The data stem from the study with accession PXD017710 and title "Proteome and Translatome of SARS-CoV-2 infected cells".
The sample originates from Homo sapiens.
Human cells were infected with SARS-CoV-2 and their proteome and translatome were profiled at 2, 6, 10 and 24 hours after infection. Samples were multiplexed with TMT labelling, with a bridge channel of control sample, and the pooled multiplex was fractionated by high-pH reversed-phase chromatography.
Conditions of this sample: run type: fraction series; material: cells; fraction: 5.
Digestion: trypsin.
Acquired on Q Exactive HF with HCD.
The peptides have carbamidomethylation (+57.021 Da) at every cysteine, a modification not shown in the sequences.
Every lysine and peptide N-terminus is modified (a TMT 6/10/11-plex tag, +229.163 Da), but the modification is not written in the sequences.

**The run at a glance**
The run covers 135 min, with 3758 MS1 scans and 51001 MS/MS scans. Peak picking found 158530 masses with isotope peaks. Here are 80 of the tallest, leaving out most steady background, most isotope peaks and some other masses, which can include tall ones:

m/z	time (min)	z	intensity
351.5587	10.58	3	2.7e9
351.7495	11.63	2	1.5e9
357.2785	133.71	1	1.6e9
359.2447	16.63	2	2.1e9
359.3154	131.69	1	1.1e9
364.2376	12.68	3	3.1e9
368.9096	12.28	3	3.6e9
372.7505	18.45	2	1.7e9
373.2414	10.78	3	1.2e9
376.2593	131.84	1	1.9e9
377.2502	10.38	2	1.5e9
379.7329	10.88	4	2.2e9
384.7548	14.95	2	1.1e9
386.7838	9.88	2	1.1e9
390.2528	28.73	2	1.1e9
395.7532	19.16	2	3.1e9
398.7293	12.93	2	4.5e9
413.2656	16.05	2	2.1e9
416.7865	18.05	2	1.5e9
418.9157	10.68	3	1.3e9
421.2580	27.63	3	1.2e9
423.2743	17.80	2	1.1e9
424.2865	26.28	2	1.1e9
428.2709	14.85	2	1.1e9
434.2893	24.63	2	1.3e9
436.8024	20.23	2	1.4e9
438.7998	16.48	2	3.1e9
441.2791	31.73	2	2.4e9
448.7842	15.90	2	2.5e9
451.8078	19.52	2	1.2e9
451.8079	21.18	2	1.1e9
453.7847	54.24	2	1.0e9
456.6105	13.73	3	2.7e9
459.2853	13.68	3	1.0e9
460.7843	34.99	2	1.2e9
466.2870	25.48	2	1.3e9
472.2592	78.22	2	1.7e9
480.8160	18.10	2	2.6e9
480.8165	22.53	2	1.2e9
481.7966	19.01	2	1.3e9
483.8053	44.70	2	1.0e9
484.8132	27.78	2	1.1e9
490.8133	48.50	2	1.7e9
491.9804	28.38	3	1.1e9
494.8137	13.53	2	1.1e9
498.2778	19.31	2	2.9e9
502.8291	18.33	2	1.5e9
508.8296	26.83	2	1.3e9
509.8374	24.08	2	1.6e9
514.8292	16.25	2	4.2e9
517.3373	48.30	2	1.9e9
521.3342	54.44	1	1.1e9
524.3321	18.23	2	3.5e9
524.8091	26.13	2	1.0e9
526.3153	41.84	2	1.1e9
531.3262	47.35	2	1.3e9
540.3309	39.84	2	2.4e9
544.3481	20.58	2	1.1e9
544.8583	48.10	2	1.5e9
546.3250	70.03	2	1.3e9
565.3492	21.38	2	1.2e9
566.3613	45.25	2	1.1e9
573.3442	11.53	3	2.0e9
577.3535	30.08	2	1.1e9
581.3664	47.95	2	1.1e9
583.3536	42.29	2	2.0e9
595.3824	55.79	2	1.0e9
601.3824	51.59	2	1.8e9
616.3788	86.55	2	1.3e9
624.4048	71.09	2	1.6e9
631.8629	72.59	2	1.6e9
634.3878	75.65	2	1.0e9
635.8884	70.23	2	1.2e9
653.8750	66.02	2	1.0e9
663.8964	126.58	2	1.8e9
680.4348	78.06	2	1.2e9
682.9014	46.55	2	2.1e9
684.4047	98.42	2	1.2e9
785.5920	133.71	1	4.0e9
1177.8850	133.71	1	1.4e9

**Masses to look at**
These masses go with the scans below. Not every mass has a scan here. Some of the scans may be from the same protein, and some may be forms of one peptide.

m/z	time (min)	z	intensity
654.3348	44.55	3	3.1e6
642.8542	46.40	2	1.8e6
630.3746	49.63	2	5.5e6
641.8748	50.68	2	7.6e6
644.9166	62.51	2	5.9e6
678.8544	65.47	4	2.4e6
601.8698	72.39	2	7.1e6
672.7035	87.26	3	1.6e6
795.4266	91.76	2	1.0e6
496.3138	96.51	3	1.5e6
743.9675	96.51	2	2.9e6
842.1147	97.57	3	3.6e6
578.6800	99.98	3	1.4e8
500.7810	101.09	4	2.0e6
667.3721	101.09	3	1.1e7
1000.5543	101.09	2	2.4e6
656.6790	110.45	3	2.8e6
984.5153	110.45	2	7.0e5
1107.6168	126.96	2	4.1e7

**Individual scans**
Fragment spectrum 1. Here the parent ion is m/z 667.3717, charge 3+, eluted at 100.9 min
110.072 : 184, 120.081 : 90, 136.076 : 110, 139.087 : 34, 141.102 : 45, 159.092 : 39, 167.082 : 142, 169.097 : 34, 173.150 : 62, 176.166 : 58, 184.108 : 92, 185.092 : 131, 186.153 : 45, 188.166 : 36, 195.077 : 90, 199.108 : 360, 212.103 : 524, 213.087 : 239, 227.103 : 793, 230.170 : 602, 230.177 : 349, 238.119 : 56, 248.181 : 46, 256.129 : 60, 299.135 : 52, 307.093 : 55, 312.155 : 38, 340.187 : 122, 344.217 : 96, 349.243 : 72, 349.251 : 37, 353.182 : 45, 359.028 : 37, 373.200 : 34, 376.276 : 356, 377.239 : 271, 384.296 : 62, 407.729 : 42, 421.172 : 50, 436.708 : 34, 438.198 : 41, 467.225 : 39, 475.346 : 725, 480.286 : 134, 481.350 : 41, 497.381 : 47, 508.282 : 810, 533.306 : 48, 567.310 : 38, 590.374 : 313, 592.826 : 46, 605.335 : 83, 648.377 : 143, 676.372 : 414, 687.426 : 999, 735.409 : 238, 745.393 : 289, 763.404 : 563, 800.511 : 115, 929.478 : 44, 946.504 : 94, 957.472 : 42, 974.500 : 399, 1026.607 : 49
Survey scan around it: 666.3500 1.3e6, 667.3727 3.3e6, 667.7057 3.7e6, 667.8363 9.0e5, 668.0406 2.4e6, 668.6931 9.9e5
Identified fragments: 376.28 -> y1 +K | 475.35 -> y2 +V | 590.37 -> y3 +D | 687.43 -> y4 +P | 344.22 -> y4^2 | 800.51 -> y5 +L | 1026.61 -> y7 +PE | 377.24 -> b1 +F | 508.28 -> b2 +M | 605.34 -> b3 +P | 676.37 -> b4 +A | 763.40 -> b5 +S | 974.50 -> b7 +PN | 745.39 -> b5-18 | 957.47 -> b7-17 | 349.24 -> a1 | 480.29 -> a2 | 648.38 -> a4 | 735.41 -> a5 | 946.50 -> a7 | 141.10 -> int PA-28 | 167.08 -> int SP-18 | 169.10 -> int PA | 184.11 -> int PN-28 | 185.09 -> int SP | 199.11 -> int PE-28 | 212.10 -> int PN | 213.09 -> int PD | 227.10 -> int PE | 238.12 -> int PAS-18 | 256.13 -> int PAS | 299.14 -> int SPN | 312.16 -> int PDV | 340.19 -> int PEL | 353.18 -> int PASP | 438.20 -> int PNPE | 467.23 -> int PASPN | 120.08 -> immonium F | 230.17 -> cleaved tag
Sequence: FMPASPNPELPDVK
Confidence: 99%

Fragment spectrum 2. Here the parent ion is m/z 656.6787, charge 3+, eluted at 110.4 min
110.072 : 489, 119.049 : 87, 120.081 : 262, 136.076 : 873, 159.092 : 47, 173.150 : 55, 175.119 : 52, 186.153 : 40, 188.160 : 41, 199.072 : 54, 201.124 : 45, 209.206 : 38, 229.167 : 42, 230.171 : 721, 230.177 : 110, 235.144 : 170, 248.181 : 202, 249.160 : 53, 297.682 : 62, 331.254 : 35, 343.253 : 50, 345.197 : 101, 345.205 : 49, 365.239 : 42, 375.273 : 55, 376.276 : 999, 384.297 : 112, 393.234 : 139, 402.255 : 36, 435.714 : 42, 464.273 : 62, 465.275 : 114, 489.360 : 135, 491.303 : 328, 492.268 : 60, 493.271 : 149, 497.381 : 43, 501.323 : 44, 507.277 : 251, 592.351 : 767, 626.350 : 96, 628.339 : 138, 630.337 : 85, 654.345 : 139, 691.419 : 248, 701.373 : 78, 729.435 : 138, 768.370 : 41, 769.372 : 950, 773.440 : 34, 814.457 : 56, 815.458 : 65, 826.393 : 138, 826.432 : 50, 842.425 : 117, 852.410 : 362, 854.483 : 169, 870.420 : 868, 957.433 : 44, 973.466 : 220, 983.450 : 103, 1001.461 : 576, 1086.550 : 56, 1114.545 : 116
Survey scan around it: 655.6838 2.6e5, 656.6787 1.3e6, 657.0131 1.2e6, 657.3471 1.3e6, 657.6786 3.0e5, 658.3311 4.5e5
Identified fragments: 376.28 -> y1 +K | 491.30 -> y2 +D | 592.35 -> y3 +T | 691.42 -> y4 +V | 854.48 -> y5 +Y | 393.23 -> b1 +Y | 507.28 -> b2 +N | 654.35 -> b3 +F | 769.37 -> b4 +D | 870.42 -> b5 +T | 1001.46 -> b6 +M | 1114.55 -> b7 +I | 852.41 -> b5-18 | 983.45 -> b6-18 | 365.24 -> a1 | 626.35 -> a3 | 842.43 -> a5 | 973.47 -> a6 | 1086.55 -> a7 | 201.12 -> int VT | 120.08 -> immonium F | 136.08 -> immonium Y | 230.17 -> cleaved tag
Sequence: YNFDTMIYVTDK
Confidence: 99%

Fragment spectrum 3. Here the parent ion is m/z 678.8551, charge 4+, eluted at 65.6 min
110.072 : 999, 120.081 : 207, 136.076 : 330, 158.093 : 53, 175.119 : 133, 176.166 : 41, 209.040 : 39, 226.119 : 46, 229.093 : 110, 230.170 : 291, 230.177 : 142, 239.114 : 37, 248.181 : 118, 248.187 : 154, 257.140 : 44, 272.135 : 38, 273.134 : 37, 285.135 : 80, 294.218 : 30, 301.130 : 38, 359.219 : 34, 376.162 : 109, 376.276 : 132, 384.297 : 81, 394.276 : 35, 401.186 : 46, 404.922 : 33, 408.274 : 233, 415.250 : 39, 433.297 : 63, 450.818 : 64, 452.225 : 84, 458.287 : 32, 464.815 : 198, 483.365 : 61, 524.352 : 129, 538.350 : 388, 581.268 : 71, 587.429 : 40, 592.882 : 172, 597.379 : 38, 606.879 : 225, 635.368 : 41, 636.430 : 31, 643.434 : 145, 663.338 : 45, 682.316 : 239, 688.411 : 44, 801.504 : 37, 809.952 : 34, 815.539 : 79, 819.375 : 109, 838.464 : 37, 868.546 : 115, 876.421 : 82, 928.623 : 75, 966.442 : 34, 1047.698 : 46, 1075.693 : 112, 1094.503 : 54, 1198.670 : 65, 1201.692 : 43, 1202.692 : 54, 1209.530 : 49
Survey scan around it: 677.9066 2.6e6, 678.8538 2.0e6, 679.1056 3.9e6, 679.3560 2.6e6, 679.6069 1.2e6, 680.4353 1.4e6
Identified fragments: 175.12 -> y1 +R | 452.23 -> y3 +YN | 581.27 -> y4 +E | 682.32 -> y5 +T | 819.38 -> y6 +H | 966.44 -> y7 +F | 1094.50 -> y9 +GA | 1209.53 -> y10 +D | 587.43 -> b1 +K | 294.22 -> b1^2 | 815.54 -> b3 +VE | 408.27 -> b3^2 | 928.62 -> b4 +L | 464.82 -> b4^2 | 1075.69 -> b5 +F | 538.35 -> b5^2 | 606.88 -> b6^2 +H | 404.92 -> b6^3 | 688.41 -> b7^2 +Y | 809.95 -> b9^2 +QD | 838.46 -> b10^2 +G | 158.09 -> y1-17 | 272.14 -> y2-17 | 401.19 -> y6-18^2 | 1047.70 -> a5 | 239.11 -> int HT | 257.14 -> int FH-28 | 273.13 -> int HY-28 | 285.14 -> int FH | 301.13 -> int HY | 110.07 -> immonium H | 120.08 -> immonium F | 136.08 -> immonium Y | 230.17 -> cleaved tag
Sequence: KVELFHYQDGAFHTEYNR
Confidence: 99%

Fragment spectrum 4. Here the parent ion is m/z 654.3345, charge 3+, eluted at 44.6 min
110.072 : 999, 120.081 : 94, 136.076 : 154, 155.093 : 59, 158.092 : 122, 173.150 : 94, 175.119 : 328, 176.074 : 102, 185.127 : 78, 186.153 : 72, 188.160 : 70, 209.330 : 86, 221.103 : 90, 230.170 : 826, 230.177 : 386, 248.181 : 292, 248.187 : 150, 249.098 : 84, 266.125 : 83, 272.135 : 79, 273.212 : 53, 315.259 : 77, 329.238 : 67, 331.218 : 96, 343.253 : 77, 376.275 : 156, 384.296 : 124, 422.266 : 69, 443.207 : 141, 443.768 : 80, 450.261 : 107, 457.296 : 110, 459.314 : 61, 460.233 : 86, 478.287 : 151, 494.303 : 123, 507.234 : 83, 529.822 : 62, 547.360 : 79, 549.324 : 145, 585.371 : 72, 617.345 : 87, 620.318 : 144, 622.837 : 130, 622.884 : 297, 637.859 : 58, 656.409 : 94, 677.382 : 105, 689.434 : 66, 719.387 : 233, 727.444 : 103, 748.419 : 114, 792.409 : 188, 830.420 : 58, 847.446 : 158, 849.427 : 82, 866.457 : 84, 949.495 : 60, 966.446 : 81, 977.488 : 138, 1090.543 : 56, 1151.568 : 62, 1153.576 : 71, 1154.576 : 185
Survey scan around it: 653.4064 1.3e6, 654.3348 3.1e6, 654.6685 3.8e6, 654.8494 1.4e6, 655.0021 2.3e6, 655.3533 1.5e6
Identified fragments: 175.12 -> y1 +R | 507.23 -> y4 +SMN | 620.32 -> y5 +L | 719.39 -> y6 +V | 847.45 -> y7 +Q | 331.22 -> b1 +T | 478.29 -> b2 +F | 549.32 -> b3 +A | 677.38 -> b4 +Q | 792.41 -> b5 +D | 849.43 -> b6 +G | 977.49 -> b7 +Q | 158.09 -> y1-17 | 272.14 -> y2-17 | 830.42 -> y7-17 | 1151.57 -> y10-18 | 949.50 -> a7 | 110.07 -> immonium H | 120.08 -> immonium F | 230.17 -> cleaved tag
Sequence: TFAQDGQHQVLSMNR
Confidence: 99%

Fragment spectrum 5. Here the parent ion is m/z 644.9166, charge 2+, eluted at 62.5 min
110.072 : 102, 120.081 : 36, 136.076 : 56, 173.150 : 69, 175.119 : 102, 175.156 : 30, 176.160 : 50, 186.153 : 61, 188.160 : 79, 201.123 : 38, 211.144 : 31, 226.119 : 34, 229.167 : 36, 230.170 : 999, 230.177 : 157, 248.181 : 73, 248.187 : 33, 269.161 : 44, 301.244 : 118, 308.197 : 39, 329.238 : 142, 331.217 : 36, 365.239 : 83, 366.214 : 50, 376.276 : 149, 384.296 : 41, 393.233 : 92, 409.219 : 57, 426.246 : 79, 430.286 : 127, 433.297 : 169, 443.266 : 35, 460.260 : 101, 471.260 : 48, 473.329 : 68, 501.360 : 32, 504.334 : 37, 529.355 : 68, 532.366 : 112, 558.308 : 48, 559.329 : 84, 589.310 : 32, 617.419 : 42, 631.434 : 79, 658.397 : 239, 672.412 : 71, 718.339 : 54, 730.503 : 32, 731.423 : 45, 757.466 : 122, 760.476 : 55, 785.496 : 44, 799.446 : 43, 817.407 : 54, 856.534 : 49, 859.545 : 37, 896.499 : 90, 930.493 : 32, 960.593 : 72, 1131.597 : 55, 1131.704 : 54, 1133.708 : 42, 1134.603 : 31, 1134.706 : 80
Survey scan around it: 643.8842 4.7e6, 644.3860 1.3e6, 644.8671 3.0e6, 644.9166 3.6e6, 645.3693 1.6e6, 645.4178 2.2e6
Identified fragments: 376.28 -> y1 +K | 433.30 -> y2 +G | 532.37 -> y3 +V | 631.43 -> y4 +V | 760.48 -> y5 +E | 859.55 -> y6 +V | 960.59 -> y7 +T | 329.24 -> b1 +V | 430.29 -> b2 +T | 529.36 -> b3 +V | 658.40 -> b4 +E | 757.47 -> b5 +V | 856.53 -> b6 +V | 301.24 -> a1 | 501.36 -> a3 | 230.17 -> cleaved tag
Sequence: VTVEVVGK
Confidence: 99%

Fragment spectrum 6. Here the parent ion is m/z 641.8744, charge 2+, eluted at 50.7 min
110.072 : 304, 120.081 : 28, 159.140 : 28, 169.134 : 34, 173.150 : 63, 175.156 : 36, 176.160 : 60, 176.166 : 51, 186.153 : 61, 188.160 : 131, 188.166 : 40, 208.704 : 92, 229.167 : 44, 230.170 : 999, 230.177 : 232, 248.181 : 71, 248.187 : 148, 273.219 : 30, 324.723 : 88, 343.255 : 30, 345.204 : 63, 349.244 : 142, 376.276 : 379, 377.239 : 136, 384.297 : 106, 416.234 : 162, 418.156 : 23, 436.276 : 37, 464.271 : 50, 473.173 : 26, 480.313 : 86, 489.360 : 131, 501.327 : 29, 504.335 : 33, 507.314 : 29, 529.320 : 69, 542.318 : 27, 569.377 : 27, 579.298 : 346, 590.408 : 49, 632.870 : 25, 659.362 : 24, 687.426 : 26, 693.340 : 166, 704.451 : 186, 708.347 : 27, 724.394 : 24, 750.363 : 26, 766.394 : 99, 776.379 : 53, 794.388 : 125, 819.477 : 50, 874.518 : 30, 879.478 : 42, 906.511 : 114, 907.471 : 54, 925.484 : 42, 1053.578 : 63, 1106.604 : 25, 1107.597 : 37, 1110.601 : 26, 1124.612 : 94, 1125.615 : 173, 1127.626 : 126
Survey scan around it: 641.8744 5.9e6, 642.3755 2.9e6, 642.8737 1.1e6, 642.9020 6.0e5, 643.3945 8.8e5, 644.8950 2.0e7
Identified fragments: 376.28 -> y1 +K | 489.36 -> y2 +L | 590.41 -> y3 +T | 704.45 -> y4 +N | 819.48 -> y5 +D | 906.51 -> y6 +S | 377.24 -> b1 +F | 464.27 -> b2 +S | 579.30 -> b3 +D | 693.34 -> b4 +N | 794.39 -> b5 +T | 907.47 -> b6 +L | 687.43 -> y4-17 | 776.38 -> b5-18 | 349.24 -> a1 | 436.28 -> a2 | 766.39 -> a5 | 879.48 -> a6 | 632.87 -> precursor-18^2 | 418.16 -> int SDNT | 120.08 -> immonium F | 230.17 -> cleaved tag
Sequence: FSDNTLK
Confidence: 99%

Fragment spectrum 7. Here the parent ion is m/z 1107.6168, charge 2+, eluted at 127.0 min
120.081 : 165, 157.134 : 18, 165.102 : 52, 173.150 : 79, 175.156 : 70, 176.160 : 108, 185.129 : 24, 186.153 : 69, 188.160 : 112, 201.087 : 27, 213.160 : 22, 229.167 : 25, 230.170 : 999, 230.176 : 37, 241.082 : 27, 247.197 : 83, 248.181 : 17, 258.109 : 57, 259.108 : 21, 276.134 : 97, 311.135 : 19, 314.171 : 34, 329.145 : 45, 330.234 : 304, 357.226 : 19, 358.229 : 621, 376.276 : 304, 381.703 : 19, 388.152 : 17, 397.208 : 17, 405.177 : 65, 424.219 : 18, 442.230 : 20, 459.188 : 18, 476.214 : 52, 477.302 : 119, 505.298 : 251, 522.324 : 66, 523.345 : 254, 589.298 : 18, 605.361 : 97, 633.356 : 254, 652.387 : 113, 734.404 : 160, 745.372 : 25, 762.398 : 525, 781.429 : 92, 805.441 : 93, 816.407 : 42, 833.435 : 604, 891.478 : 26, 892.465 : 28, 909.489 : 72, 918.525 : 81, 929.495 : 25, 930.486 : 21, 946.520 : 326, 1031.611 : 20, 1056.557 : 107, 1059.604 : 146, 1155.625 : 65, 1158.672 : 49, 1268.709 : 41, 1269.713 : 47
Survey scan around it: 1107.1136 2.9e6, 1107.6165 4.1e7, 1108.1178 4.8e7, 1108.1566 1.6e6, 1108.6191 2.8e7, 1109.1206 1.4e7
Identified fragments: 376.28 -> y1 +K | 523.35 -> y2 +F | 652.39 -> y3 +E | 781.43 -> y4 +E | 909.49 -> y5 +Q | 1056.56 -> y6 +F | 1155.63 -> y7 +V | 1268.71 -> y8 +I | 358.23 -> b1 +Q | 505.30 -> b2 +F | 633.36 -> b3 +Q | 762.40 -> b4 +E | 833.44 -> b5 +A | 946.52 -> b6 +I | 1059.60 -> b7 +I | 1158.67 -> b8 +V | 891.48 -> y5-18 | 892.47 -> y5-17 | 745.37 -> b4-17 | 816.41 -> b5-17 | 929.50 -> b6-17 | 330.23 -> a1 | 477.30 -> a2 | 605.36 -> a3 | 734.40 -> a4 | 805.44 -> a5 | 918.53 -> a6 | 1031.61 -> a7 | 157.13 -> int AI-28 | 185.13 -> int AI | 201.09 -> int EA | 213.16 -> int IV | 258.11 -> int QE | 276.13 -> int FQ | 311.14 -> int QEA-18 | 314.17 -> int EAI | 329.15 -> int QEA | 405.18 -> int FQE | 442.23 -> int QEAI | 476.21 -> int FQEA | 120.08 -> immonium F | 230.17 -> cleaved tag | 1269.71 -> y8 isotope
Sequence: QFQEAIIVFQEEFK
Confidence: 99%

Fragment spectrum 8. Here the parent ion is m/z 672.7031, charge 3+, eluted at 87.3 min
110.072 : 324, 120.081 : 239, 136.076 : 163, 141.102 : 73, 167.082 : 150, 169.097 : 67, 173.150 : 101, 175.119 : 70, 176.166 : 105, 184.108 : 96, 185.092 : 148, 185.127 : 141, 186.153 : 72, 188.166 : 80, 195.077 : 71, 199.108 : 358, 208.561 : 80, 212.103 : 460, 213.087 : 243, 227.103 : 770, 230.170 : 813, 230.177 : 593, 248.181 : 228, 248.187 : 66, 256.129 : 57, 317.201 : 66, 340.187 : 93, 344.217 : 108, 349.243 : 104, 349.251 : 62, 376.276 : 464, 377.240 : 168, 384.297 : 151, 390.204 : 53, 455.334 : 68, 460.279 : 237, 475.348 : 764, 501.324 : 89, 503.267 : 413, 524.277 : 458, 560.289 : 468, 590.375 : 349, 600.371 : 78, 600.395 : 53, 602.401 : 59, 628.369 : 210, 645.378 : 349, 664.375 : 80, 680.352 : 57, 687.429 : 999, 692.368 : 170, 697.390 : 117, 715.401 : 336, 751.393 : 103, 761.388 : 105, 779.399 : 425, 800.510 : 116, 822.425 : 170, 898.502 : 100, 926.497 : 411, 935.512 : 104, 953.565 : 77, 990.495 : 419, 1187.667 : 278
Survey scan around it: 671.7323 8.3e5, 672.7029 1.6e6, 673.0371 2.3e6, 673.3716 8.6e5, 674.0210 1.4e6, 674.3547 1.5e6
Compared with scan 1, the neutral mass is about 15.99 Da heavier. Recurring here: that scan's b1, y1, y2, y3, y4, y4^2 and y5. Shifted by that mass: that scan's b2 to 524.28, b4 to 692.37, b5 to 779.40, b7 to 990.50.
Identified fragments: 376.28 -> y1 +K | 475.35 -> y2 +V | 590.38 -> y3 +D | 687.43 -> y4 +P | 344.22 -> y4^2 | 800.51 -> y5 +L | 377.24 -> b1 +F | 524.28 -> b2 +M[Oxidation] | 692.37 -> b4 +PA | 779.40 -> b5 +S | 990.50 -> b7 +PN | 460.28 -> b2-64 | 628.37 -> b4-64 | 715.40 -> b5-64 | 761.39 -> b5-18 | 926.50 -> b7-64 | 349.24 -> a1 | 664.38 -> a4 | 256.13 -> int PAS | 340.19 -> int PEL | 120.08 -> immonium F | 230.17 -> cleaved tag
Sequence: FM[Oxidation]PASPNPELPDVK
Confidence: 99%

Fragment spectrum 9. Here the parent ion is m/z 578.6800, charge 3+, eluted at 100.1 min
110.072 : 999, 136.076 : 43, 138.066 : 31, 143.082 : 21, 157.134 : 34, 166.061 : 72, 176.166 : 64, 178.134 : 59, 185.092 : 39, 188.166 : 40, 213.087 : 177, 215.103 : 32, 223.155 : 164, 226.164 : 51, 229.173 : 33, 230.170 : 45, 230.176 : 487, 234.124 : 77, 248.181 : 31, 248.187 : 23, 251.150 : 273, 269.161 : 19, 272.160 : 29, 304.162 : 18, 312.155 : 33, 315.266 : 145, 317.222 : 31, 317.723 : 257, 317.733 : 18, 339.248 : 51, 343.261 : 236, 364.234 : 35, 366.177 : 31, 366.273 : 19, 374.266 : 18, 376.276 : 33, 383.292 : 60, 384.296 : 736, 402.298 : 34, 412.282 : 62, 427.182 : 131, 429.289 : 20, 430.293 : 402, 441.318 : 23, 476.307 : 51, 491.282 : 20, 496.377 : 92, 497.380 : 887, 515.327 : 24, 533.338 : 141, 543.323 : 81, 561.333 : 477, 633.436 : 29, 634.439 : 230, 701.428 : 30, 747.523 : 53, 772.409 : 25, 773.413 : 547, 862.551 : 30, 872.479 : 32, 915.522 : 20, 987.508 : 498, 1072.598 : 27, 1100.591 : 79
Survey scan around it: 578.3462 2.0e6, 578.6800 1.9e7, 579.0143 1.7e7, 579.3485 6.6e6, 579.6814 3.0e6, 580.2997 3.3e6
Identified fragments: none
Sequence: unknown

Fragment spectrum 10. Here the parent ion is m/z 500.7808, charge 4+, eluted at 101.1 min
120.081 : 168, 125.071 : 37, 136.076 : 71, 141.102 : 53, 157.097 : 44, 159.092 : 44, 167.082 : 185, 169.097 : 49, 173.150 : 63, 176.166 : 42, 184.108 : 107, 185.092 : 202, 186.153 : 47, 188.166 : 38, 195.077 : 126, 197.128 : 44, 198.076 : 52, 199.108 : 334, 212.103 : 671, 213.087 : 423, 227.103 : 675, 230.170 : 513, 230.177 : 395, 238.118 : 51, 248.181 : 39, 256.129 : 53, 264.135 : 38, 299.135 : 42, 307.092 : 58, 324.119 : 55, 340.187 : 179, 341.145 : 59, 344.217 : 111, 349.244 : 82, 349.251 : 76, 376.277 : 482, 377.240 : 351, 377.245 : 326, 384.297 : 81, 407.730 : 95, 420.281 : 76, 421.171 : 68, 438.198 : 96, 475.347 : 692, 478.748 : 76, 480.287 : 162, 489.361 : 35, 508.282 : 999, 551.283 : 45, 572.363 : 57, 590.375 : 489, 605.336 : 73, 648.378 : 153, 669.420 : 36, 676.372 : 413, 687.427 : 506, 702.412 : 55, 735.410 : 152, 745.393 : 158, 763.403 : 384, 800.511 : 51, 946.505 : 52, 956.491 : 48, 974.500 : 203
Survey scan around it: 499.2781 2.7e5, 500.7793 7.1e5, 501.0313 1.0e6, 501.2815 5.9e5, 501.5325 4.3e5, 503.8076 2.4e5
Same neutral mass as scan 1, in a different charge state and at about the same time. The peaks in common include that scan's b5, b7, y1, y2, y3, y4, y4^2 and y5.
Identified fragments: 376.28 -> y1 +K | 475.35 -> y2 +V | 590.38 -> y3 +D | 687.43 -> y4 +P | 344.22 -> y4^2 | 800.51 -> y5 +L | 377.24 -> b1 +F | 508.28 -> b2 +M | 605.34 -> b3 +P | 676.37 -> b4 +A | 763.40 -> b5 +S | 974.50 -> b7 +PN | 572.36 -> y3-18 | 669.42 -> y4-18 | 745.39 -> b5-18 | 956.49 -> b7-18 | 349.24 -> a1 | 480.29 -> a2 | 648.38 -> a4 | 735.41 -> a5 | 946.51 -> a7 | 141.10 -> int PA-28 | 157.10 -> int SP-28 | 167.08 -> int SP-18 | 169.10 -> int PA | 184.11 -> int PN-28 | 185.09 -> int SP | 199.11 -> int PE-28 | 212.10 -> int PN | 213.09 -> int PD | 227.10 -> int PE | 238.12 -> int PAS-18 | 256.13 -> int PAS | 299.14 -> int SPN | 340.19 -> int PEL | 341.15 -> int NPE | 438.20 -> int PNPE | 551.28 -> int PNPEL | 120.08 -> immonium F | 230.17 -> cleaved tag
Sequence: FMPASPNPELPDVK
Confidence: 99%

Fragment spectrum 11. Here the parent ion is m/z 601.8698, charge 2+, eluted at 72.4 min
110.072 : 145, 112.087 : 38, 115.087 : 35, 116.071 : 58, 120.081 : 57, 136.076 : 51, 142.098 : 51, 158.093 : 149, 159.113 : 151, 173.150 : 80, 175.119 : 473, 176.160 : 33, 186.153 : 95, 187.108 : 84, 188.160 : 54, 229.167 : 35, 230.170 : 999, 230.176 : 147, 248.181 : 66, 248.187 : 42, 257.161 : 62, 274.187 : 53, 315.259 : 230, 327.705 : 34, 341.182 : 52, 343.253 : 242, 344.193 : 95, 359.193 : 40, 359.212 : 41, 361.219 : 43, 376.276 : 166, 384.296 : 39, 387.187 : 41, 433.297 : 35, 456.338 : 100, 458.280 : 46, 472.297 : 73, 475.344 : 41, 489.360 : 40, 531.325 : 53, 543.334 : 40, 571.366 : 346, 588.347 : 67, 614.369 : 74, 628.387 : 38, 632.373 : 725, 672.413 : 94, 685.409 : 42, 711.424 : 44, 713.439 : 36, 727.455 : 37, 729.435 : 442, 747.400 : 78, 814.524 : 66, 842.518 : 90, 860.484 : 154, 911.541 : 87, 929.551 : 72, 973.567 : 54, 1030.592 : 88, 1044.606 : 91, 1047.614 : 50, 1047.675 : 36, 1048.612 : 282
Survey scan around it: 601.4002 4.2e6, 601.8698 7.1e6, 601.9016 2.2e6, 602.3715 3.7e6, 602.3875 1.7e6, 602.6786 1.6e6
Identified fragments: 175.12 -> y1 +R | 274.19 -> y2 +V | 361.22 -> y3 +S | 531.33 -> y5 +GI | 632.37 -> y6 +T | 747.40 -> y7 +D | 860.48 -> y8 +L | 343.25 -> b1 +I | 456.34 -> b2 +L | 571.37 -> b3 +D | 672.41 -> b4 +T | 729.44 -> b5 +G | 842.52 -> b6 +I | 929.55 -> b7 +S | 158.09 -> y1-17 | 257.16 -> y2-17 | 344.19 -> y3-17 | 711.42 -> b5-18 | 911.54 -> b7-18 | 315.26 -> a1 | 814.52 -> a6 | 159.11 -> int SV-28 | 187.11 -> int SV | 359.19 -> int TGIS | 387.19 -> int LDTG | 112.09 -> immonium R-17 | 230.17 -> cleaved tag
Sequence: ILDTGISVR
Confidence: 99%

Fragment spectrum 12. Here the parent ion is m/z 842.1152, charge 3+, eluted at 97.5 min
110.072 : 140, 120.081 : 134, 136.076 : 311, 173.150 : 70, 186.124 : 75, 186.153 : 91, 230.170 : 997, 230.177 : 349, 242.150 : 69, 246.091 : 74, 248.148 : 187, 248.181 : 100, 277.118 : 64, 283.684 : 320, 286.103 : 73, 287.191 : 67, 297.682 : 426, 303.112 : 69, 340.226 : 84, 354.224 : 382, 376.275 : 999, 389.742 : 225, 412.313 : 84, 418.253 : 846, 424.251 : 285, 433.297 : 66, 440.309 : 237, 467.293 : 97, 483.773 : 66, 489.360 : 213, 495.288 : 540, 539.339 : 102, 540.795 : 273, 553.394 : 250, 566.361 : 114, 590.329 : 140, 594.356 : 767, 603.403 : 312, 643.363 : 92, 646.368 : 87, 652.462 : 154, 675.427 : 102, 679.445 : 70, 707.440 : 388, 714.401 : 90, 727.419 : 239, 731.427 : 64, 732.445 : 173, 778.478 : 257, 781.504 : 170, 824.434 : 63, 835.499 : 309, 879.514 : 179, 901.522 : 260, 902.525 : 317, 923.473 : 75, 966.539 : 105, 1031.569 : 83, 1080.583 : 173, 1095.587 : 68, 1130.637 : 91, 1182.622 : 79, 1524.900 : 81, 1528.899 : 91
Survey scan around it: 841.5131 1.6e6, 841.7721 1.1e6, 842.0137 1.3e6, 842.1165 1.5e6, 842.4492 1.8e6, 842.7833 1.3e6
Identified fragments: 376.28 -> y1 +K | 489.36 -> y2 +I | 603.40 -> y3 +N | 732.45 -> y4 +E | 879.51 -> y5 +F | 1095.59 -> y7 +SE | 1182.62 -> y8 +S | 287.19 -> b1 +G | 424.25 -> b2 +H | 495.29 -> b3 +A | 248.15 -> b3^2 | 594.36 -> b4 +V | 297.68 -> b4^2 | 707.44 -> b5 +L | 354.22 -> b5^2 | 778.48 -> b6 +A | 389.74 -> b6^2 | 835.50 -> b7 +G | 418.25 -> b7^2 | 966.54 -> b8 +M | 483.77 -> b8^2 | 1080.58 -> b9 +N | 540.80 -> b9^2 | 590.33 -> b10^2 +V | 467.29 -> a3 | 566.36 -> a4 | 679.45 -> a5 | 242.15 -> int LAG | 246.09 -> int MN | 277.12 -> int EF | 303.11 -> int GMN | 110.07 -> immonium H | 120.08 -> immonium F | 136.08 -> immonium Y | 230.17 -> cleaved tag
Sequence: GHAVLAGMNVYSSEFENIK
Confidence: 99%

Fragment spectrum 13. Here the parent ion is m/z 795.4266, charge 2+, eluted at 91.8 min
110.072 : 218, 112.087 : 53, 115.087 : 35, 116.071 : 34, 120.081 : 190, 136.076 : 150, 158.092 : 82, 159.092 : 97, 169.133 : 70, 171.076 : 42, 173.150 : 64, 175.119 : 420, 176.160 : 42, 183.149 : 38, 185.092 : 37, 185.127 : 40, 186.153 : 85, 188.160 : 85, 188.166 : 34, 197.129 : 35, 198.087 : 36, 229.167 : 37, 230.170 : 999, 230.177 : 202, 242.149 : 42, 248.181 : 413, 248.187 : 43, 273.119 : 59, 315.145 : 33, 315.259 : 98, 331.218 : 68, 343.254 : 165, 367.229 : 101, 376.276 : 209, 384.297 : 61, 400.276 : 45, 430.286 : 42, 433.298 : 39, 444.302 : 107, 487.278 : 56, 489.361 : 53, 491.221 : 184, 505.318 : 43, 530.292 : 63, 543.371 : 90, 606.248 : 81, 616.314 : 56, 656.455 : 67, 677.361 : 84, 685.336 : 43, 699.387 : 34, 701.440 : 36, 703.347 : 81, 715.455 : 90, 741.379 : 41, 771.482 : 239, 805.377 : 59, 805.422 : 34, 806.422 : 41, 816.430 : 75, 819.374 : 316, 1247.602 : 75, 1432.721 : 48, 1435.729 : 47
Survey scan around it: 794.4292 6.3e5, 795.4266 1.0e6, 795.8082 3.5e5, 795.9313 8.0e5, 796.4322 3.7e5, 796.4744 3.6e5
Identified fragments: 175.12 -> y1 +R | 819.37 -> y6 | 1247.60 -> y10 | 343.25 -> b1 +L | 444.30 -> b2 +T | 543.37 -> b3 +V | 656.46 -> b4 +L | 771.48 -> b5 +D | 158.09 -> y1-17 | 273.12 -> y2-17 | 315.26 -> a1 | 112.09 -> immonium R-17 | 159.09 -> immonium W | 230.17 -> cleaved tag
Sequence: LTVLDWQQSDR
Confidence: 98%

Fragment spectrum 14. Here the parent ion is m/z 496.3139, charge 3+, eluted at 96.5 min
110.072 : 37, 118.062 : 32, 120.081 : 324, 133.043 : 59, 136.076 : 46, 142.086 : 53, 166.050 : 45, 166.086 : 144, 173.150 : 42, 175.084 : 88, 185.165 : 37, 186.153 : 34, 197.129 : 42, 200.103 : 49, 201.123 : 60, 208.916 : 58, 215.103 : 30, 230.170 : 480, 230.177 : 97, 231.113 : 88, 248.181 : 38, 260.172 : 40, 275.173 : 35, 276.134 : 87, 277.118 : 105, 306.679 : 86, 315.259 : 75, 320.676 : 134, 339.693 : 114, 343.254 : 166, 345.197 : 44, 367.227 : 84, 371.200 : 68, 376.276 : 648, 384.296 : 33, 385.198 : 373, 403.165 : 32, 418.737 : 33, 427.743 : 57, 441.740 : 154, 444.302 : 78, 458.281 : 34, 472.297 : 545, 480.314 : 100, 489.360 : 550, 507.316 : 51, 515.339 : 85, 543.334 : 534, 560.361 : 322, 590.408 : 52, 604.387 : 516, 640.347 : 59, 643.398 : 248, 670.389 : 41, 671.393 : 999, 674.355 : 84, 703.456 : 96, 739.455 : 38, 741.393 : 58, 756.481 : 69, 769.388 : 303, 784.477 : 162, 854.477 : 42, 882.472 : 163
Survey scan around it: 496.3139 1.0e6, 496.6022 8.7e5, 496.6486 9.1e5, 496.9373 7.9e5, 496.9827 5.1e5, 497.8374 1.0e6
Identified fragments: 376.28 -> y1 +K | 489.36 -> y2 +L | 604.39 -> y3 +D | 703.46 -> y4 +V | 343.25 -> b1 +L | 472.30 -> b2 +E | 543.33 -> b3 +A | 671.39 -> b4 +Q | 784.48 -> b5 +L | 315.26 -> a1 | 444.30 -> a2 | 515.34 -> a3 | 643.40 -> a4 | 756.48 -> a5 | 200.10 -> int AQ | 215.10 -> int VD | 230.17 -> cleaved tag
Sequence: LEAQLVDLK
Confidence: 99%

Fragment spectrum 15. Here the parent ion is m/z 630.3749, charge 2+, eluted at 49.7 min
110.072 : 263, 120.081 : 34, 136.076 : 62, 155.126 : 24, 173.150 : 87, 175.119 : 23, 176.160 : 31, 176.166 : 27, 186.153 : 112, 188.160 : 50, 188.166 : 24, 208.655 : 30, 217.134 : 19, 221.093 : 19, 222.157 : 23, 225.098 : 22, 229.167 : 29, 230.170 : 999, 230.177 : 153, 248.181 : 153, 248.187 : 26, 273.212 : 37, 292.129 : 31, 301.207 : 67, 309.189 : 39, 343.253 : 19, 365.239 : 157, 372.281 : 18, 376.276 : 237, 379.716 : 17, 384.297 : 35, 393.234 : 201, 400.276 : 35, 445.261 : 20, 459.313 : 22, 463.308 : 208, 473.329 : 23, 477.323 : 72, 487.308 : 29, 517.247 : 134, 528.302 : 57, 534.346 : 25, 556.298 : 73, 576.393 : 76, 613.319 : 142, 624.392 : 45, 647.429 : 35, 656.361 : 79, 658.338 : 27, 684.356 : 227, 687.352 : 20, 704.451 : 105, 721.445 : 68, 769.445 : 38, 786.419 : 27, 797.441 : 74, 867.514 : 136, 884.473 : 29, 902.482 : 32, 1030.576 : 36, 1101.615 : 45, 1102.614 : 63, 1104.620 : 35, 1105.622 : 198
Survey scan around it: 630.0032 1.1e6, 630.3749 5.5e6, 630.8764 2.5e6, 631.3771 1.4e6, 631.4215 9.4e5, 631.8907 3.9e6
Identified fragments: 376.28 -> y1 +K | 463.31 -> y2 +S | 576.39 -> y3 +I | 647.43 -> y4 +A | 704.45 -> y5 +G | 867.51 -> y6 +Y | 393.23 -> b1 +Y | 556.30 -> b2 +Y | 613.32 -> b3 +G | 684.36 -> b4 +A | 797.44 -> b5 +I | 884.47 -> b6 +S | 365.24 -> a1 | 528.30 -> a2 | 656.36 -> a4 | 769.45 -> a5 | 292.13 -> int YGA | 136.08 -> immonium Y | 230.17 -> cleaved tag
Sequence: YYGAISK
Confidence: 99%

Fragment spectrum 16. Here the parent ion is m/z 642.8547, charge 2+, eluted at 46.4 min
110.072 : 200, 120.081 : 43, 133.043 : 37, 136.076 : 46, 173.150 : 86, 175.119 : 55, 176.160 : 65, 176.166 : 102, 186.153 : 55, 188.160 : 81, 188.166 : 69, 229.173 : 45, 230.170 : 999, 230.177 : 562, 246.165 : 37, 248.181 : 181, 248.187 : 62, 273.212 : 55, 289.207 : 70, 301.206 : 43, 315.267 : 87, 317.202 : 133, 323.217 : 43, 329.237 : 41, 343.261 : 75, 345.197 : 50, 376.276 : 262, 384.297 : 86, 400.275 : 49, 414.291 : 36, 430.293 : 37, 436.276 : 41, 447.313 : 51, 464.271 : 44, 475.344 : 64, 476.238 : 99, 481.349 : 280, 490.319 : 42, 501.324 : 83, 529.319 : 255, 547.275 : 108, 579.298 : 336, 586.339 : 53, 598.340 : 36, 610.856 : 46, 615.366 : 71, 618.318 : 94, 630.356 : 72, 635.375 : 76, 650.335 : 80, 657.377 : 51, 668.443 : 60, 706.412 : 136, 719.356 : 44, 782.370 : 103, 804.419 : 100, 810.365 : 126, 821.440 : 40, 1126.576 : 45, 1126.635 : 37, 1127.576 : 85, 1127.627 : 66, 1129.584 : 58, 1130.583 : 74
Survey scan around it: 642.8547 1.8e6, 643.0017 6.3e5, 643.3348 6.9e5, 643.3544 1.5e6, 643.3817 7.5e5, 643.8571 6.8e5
Identified fragments: 376.28 -> y1 +K | 475.34 -> y2 +V | 635.38 -> y3 +C | 706.41 -> y4 +A | 821.44 -> y5 +D | 317.20 -> b1 +S | 464.27 -> b2 +F | 579.30 -> b3 +D | 650.34 -> b4 +A | 810.37 -> b5 +C | 345.20 -> y4-17^2 | 804.42 -> y5-17 | 289.21 -> a1 | 436.28 -> a2 | 782.37 -> a5 | 120.08 -> immonium F | 133.04 -> immonium C(cam) | 230.17 -> cleaved tag
Sequence: SFDACVK
Confidence: 99%

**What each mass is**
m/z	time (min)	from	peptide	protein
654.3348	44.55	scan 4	TFAQDGQHQVLSMNR	TEFM
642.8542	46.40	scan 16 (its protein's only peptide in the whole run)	SFDACVK	SLC12A7 (rests on one peptide)
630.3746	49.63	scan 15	YYGAISK	NIPBL
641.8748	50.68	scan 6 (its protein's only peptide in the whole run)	FSDNTLK	MGAT4A (rests on one peptide)
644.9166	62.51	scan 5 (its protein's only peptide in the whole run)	VTVEVVGK	DICER1 (rests on one peptide)
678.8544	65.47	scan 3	KVELFHYQDGAFHTEYNR	PDIA5
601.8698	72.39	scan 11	ILDTGISVR	NIPBL
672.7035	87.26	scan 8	FM[Oxidation]PASPNPELPDVK	GC of Bos taurus, a contaminant
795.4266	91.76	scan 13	LTVLDWQQSDR	TEFM
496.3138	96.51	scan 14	LEAQLVDLK	GOPC
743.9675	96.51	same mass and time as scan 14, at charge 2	LEAQLVDLK	GOPC
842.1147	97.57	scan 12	GHAVLAGMNVYSSEFENIK	PDIA5
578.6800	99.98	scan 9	no label	-
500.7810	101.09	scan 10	FMPASPNPELPDVK	GC of Bos taurus, a contaminant
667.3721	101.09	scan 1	FMPASPNPELPDVK	GC of Bos taurus, a contaminant
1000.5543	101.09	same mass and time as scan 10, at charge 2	FMPASPNPELPDVK	GC of Bos taurus, a contaminant
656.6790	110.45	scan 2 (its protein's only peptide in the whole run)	YNFDTMIYVTDK	RARS2 (rests on one peptide)
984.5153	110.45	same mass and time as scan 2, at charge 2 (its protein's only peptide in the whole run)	YNFDTMIYVTDK	RARS2 (rests on one peptide)
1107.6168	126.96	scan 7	QFQEAIIVFQEEFK	TSPAN8

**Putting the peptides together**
- Scans 3 and 12: 2 peptides of Protein disulfide-isomerase A5 (PDIA5, Q14554). These scans cover residues 107-124 and 201-219 of its 519 residues.
- Scans 4 and 13: 2 peptides of Transcription elongation factor, mitochondrial (TEFM, Q96QE5). These scans cover residues 189-199 and 264-278 of its 360 residues.
- Scans 11 and 15: 2 peptides of Nipped-B-like protein (NIPBL, Q6KC79). These scans cover residues 1857-1865 and 2113-2119 of its 2804 residues.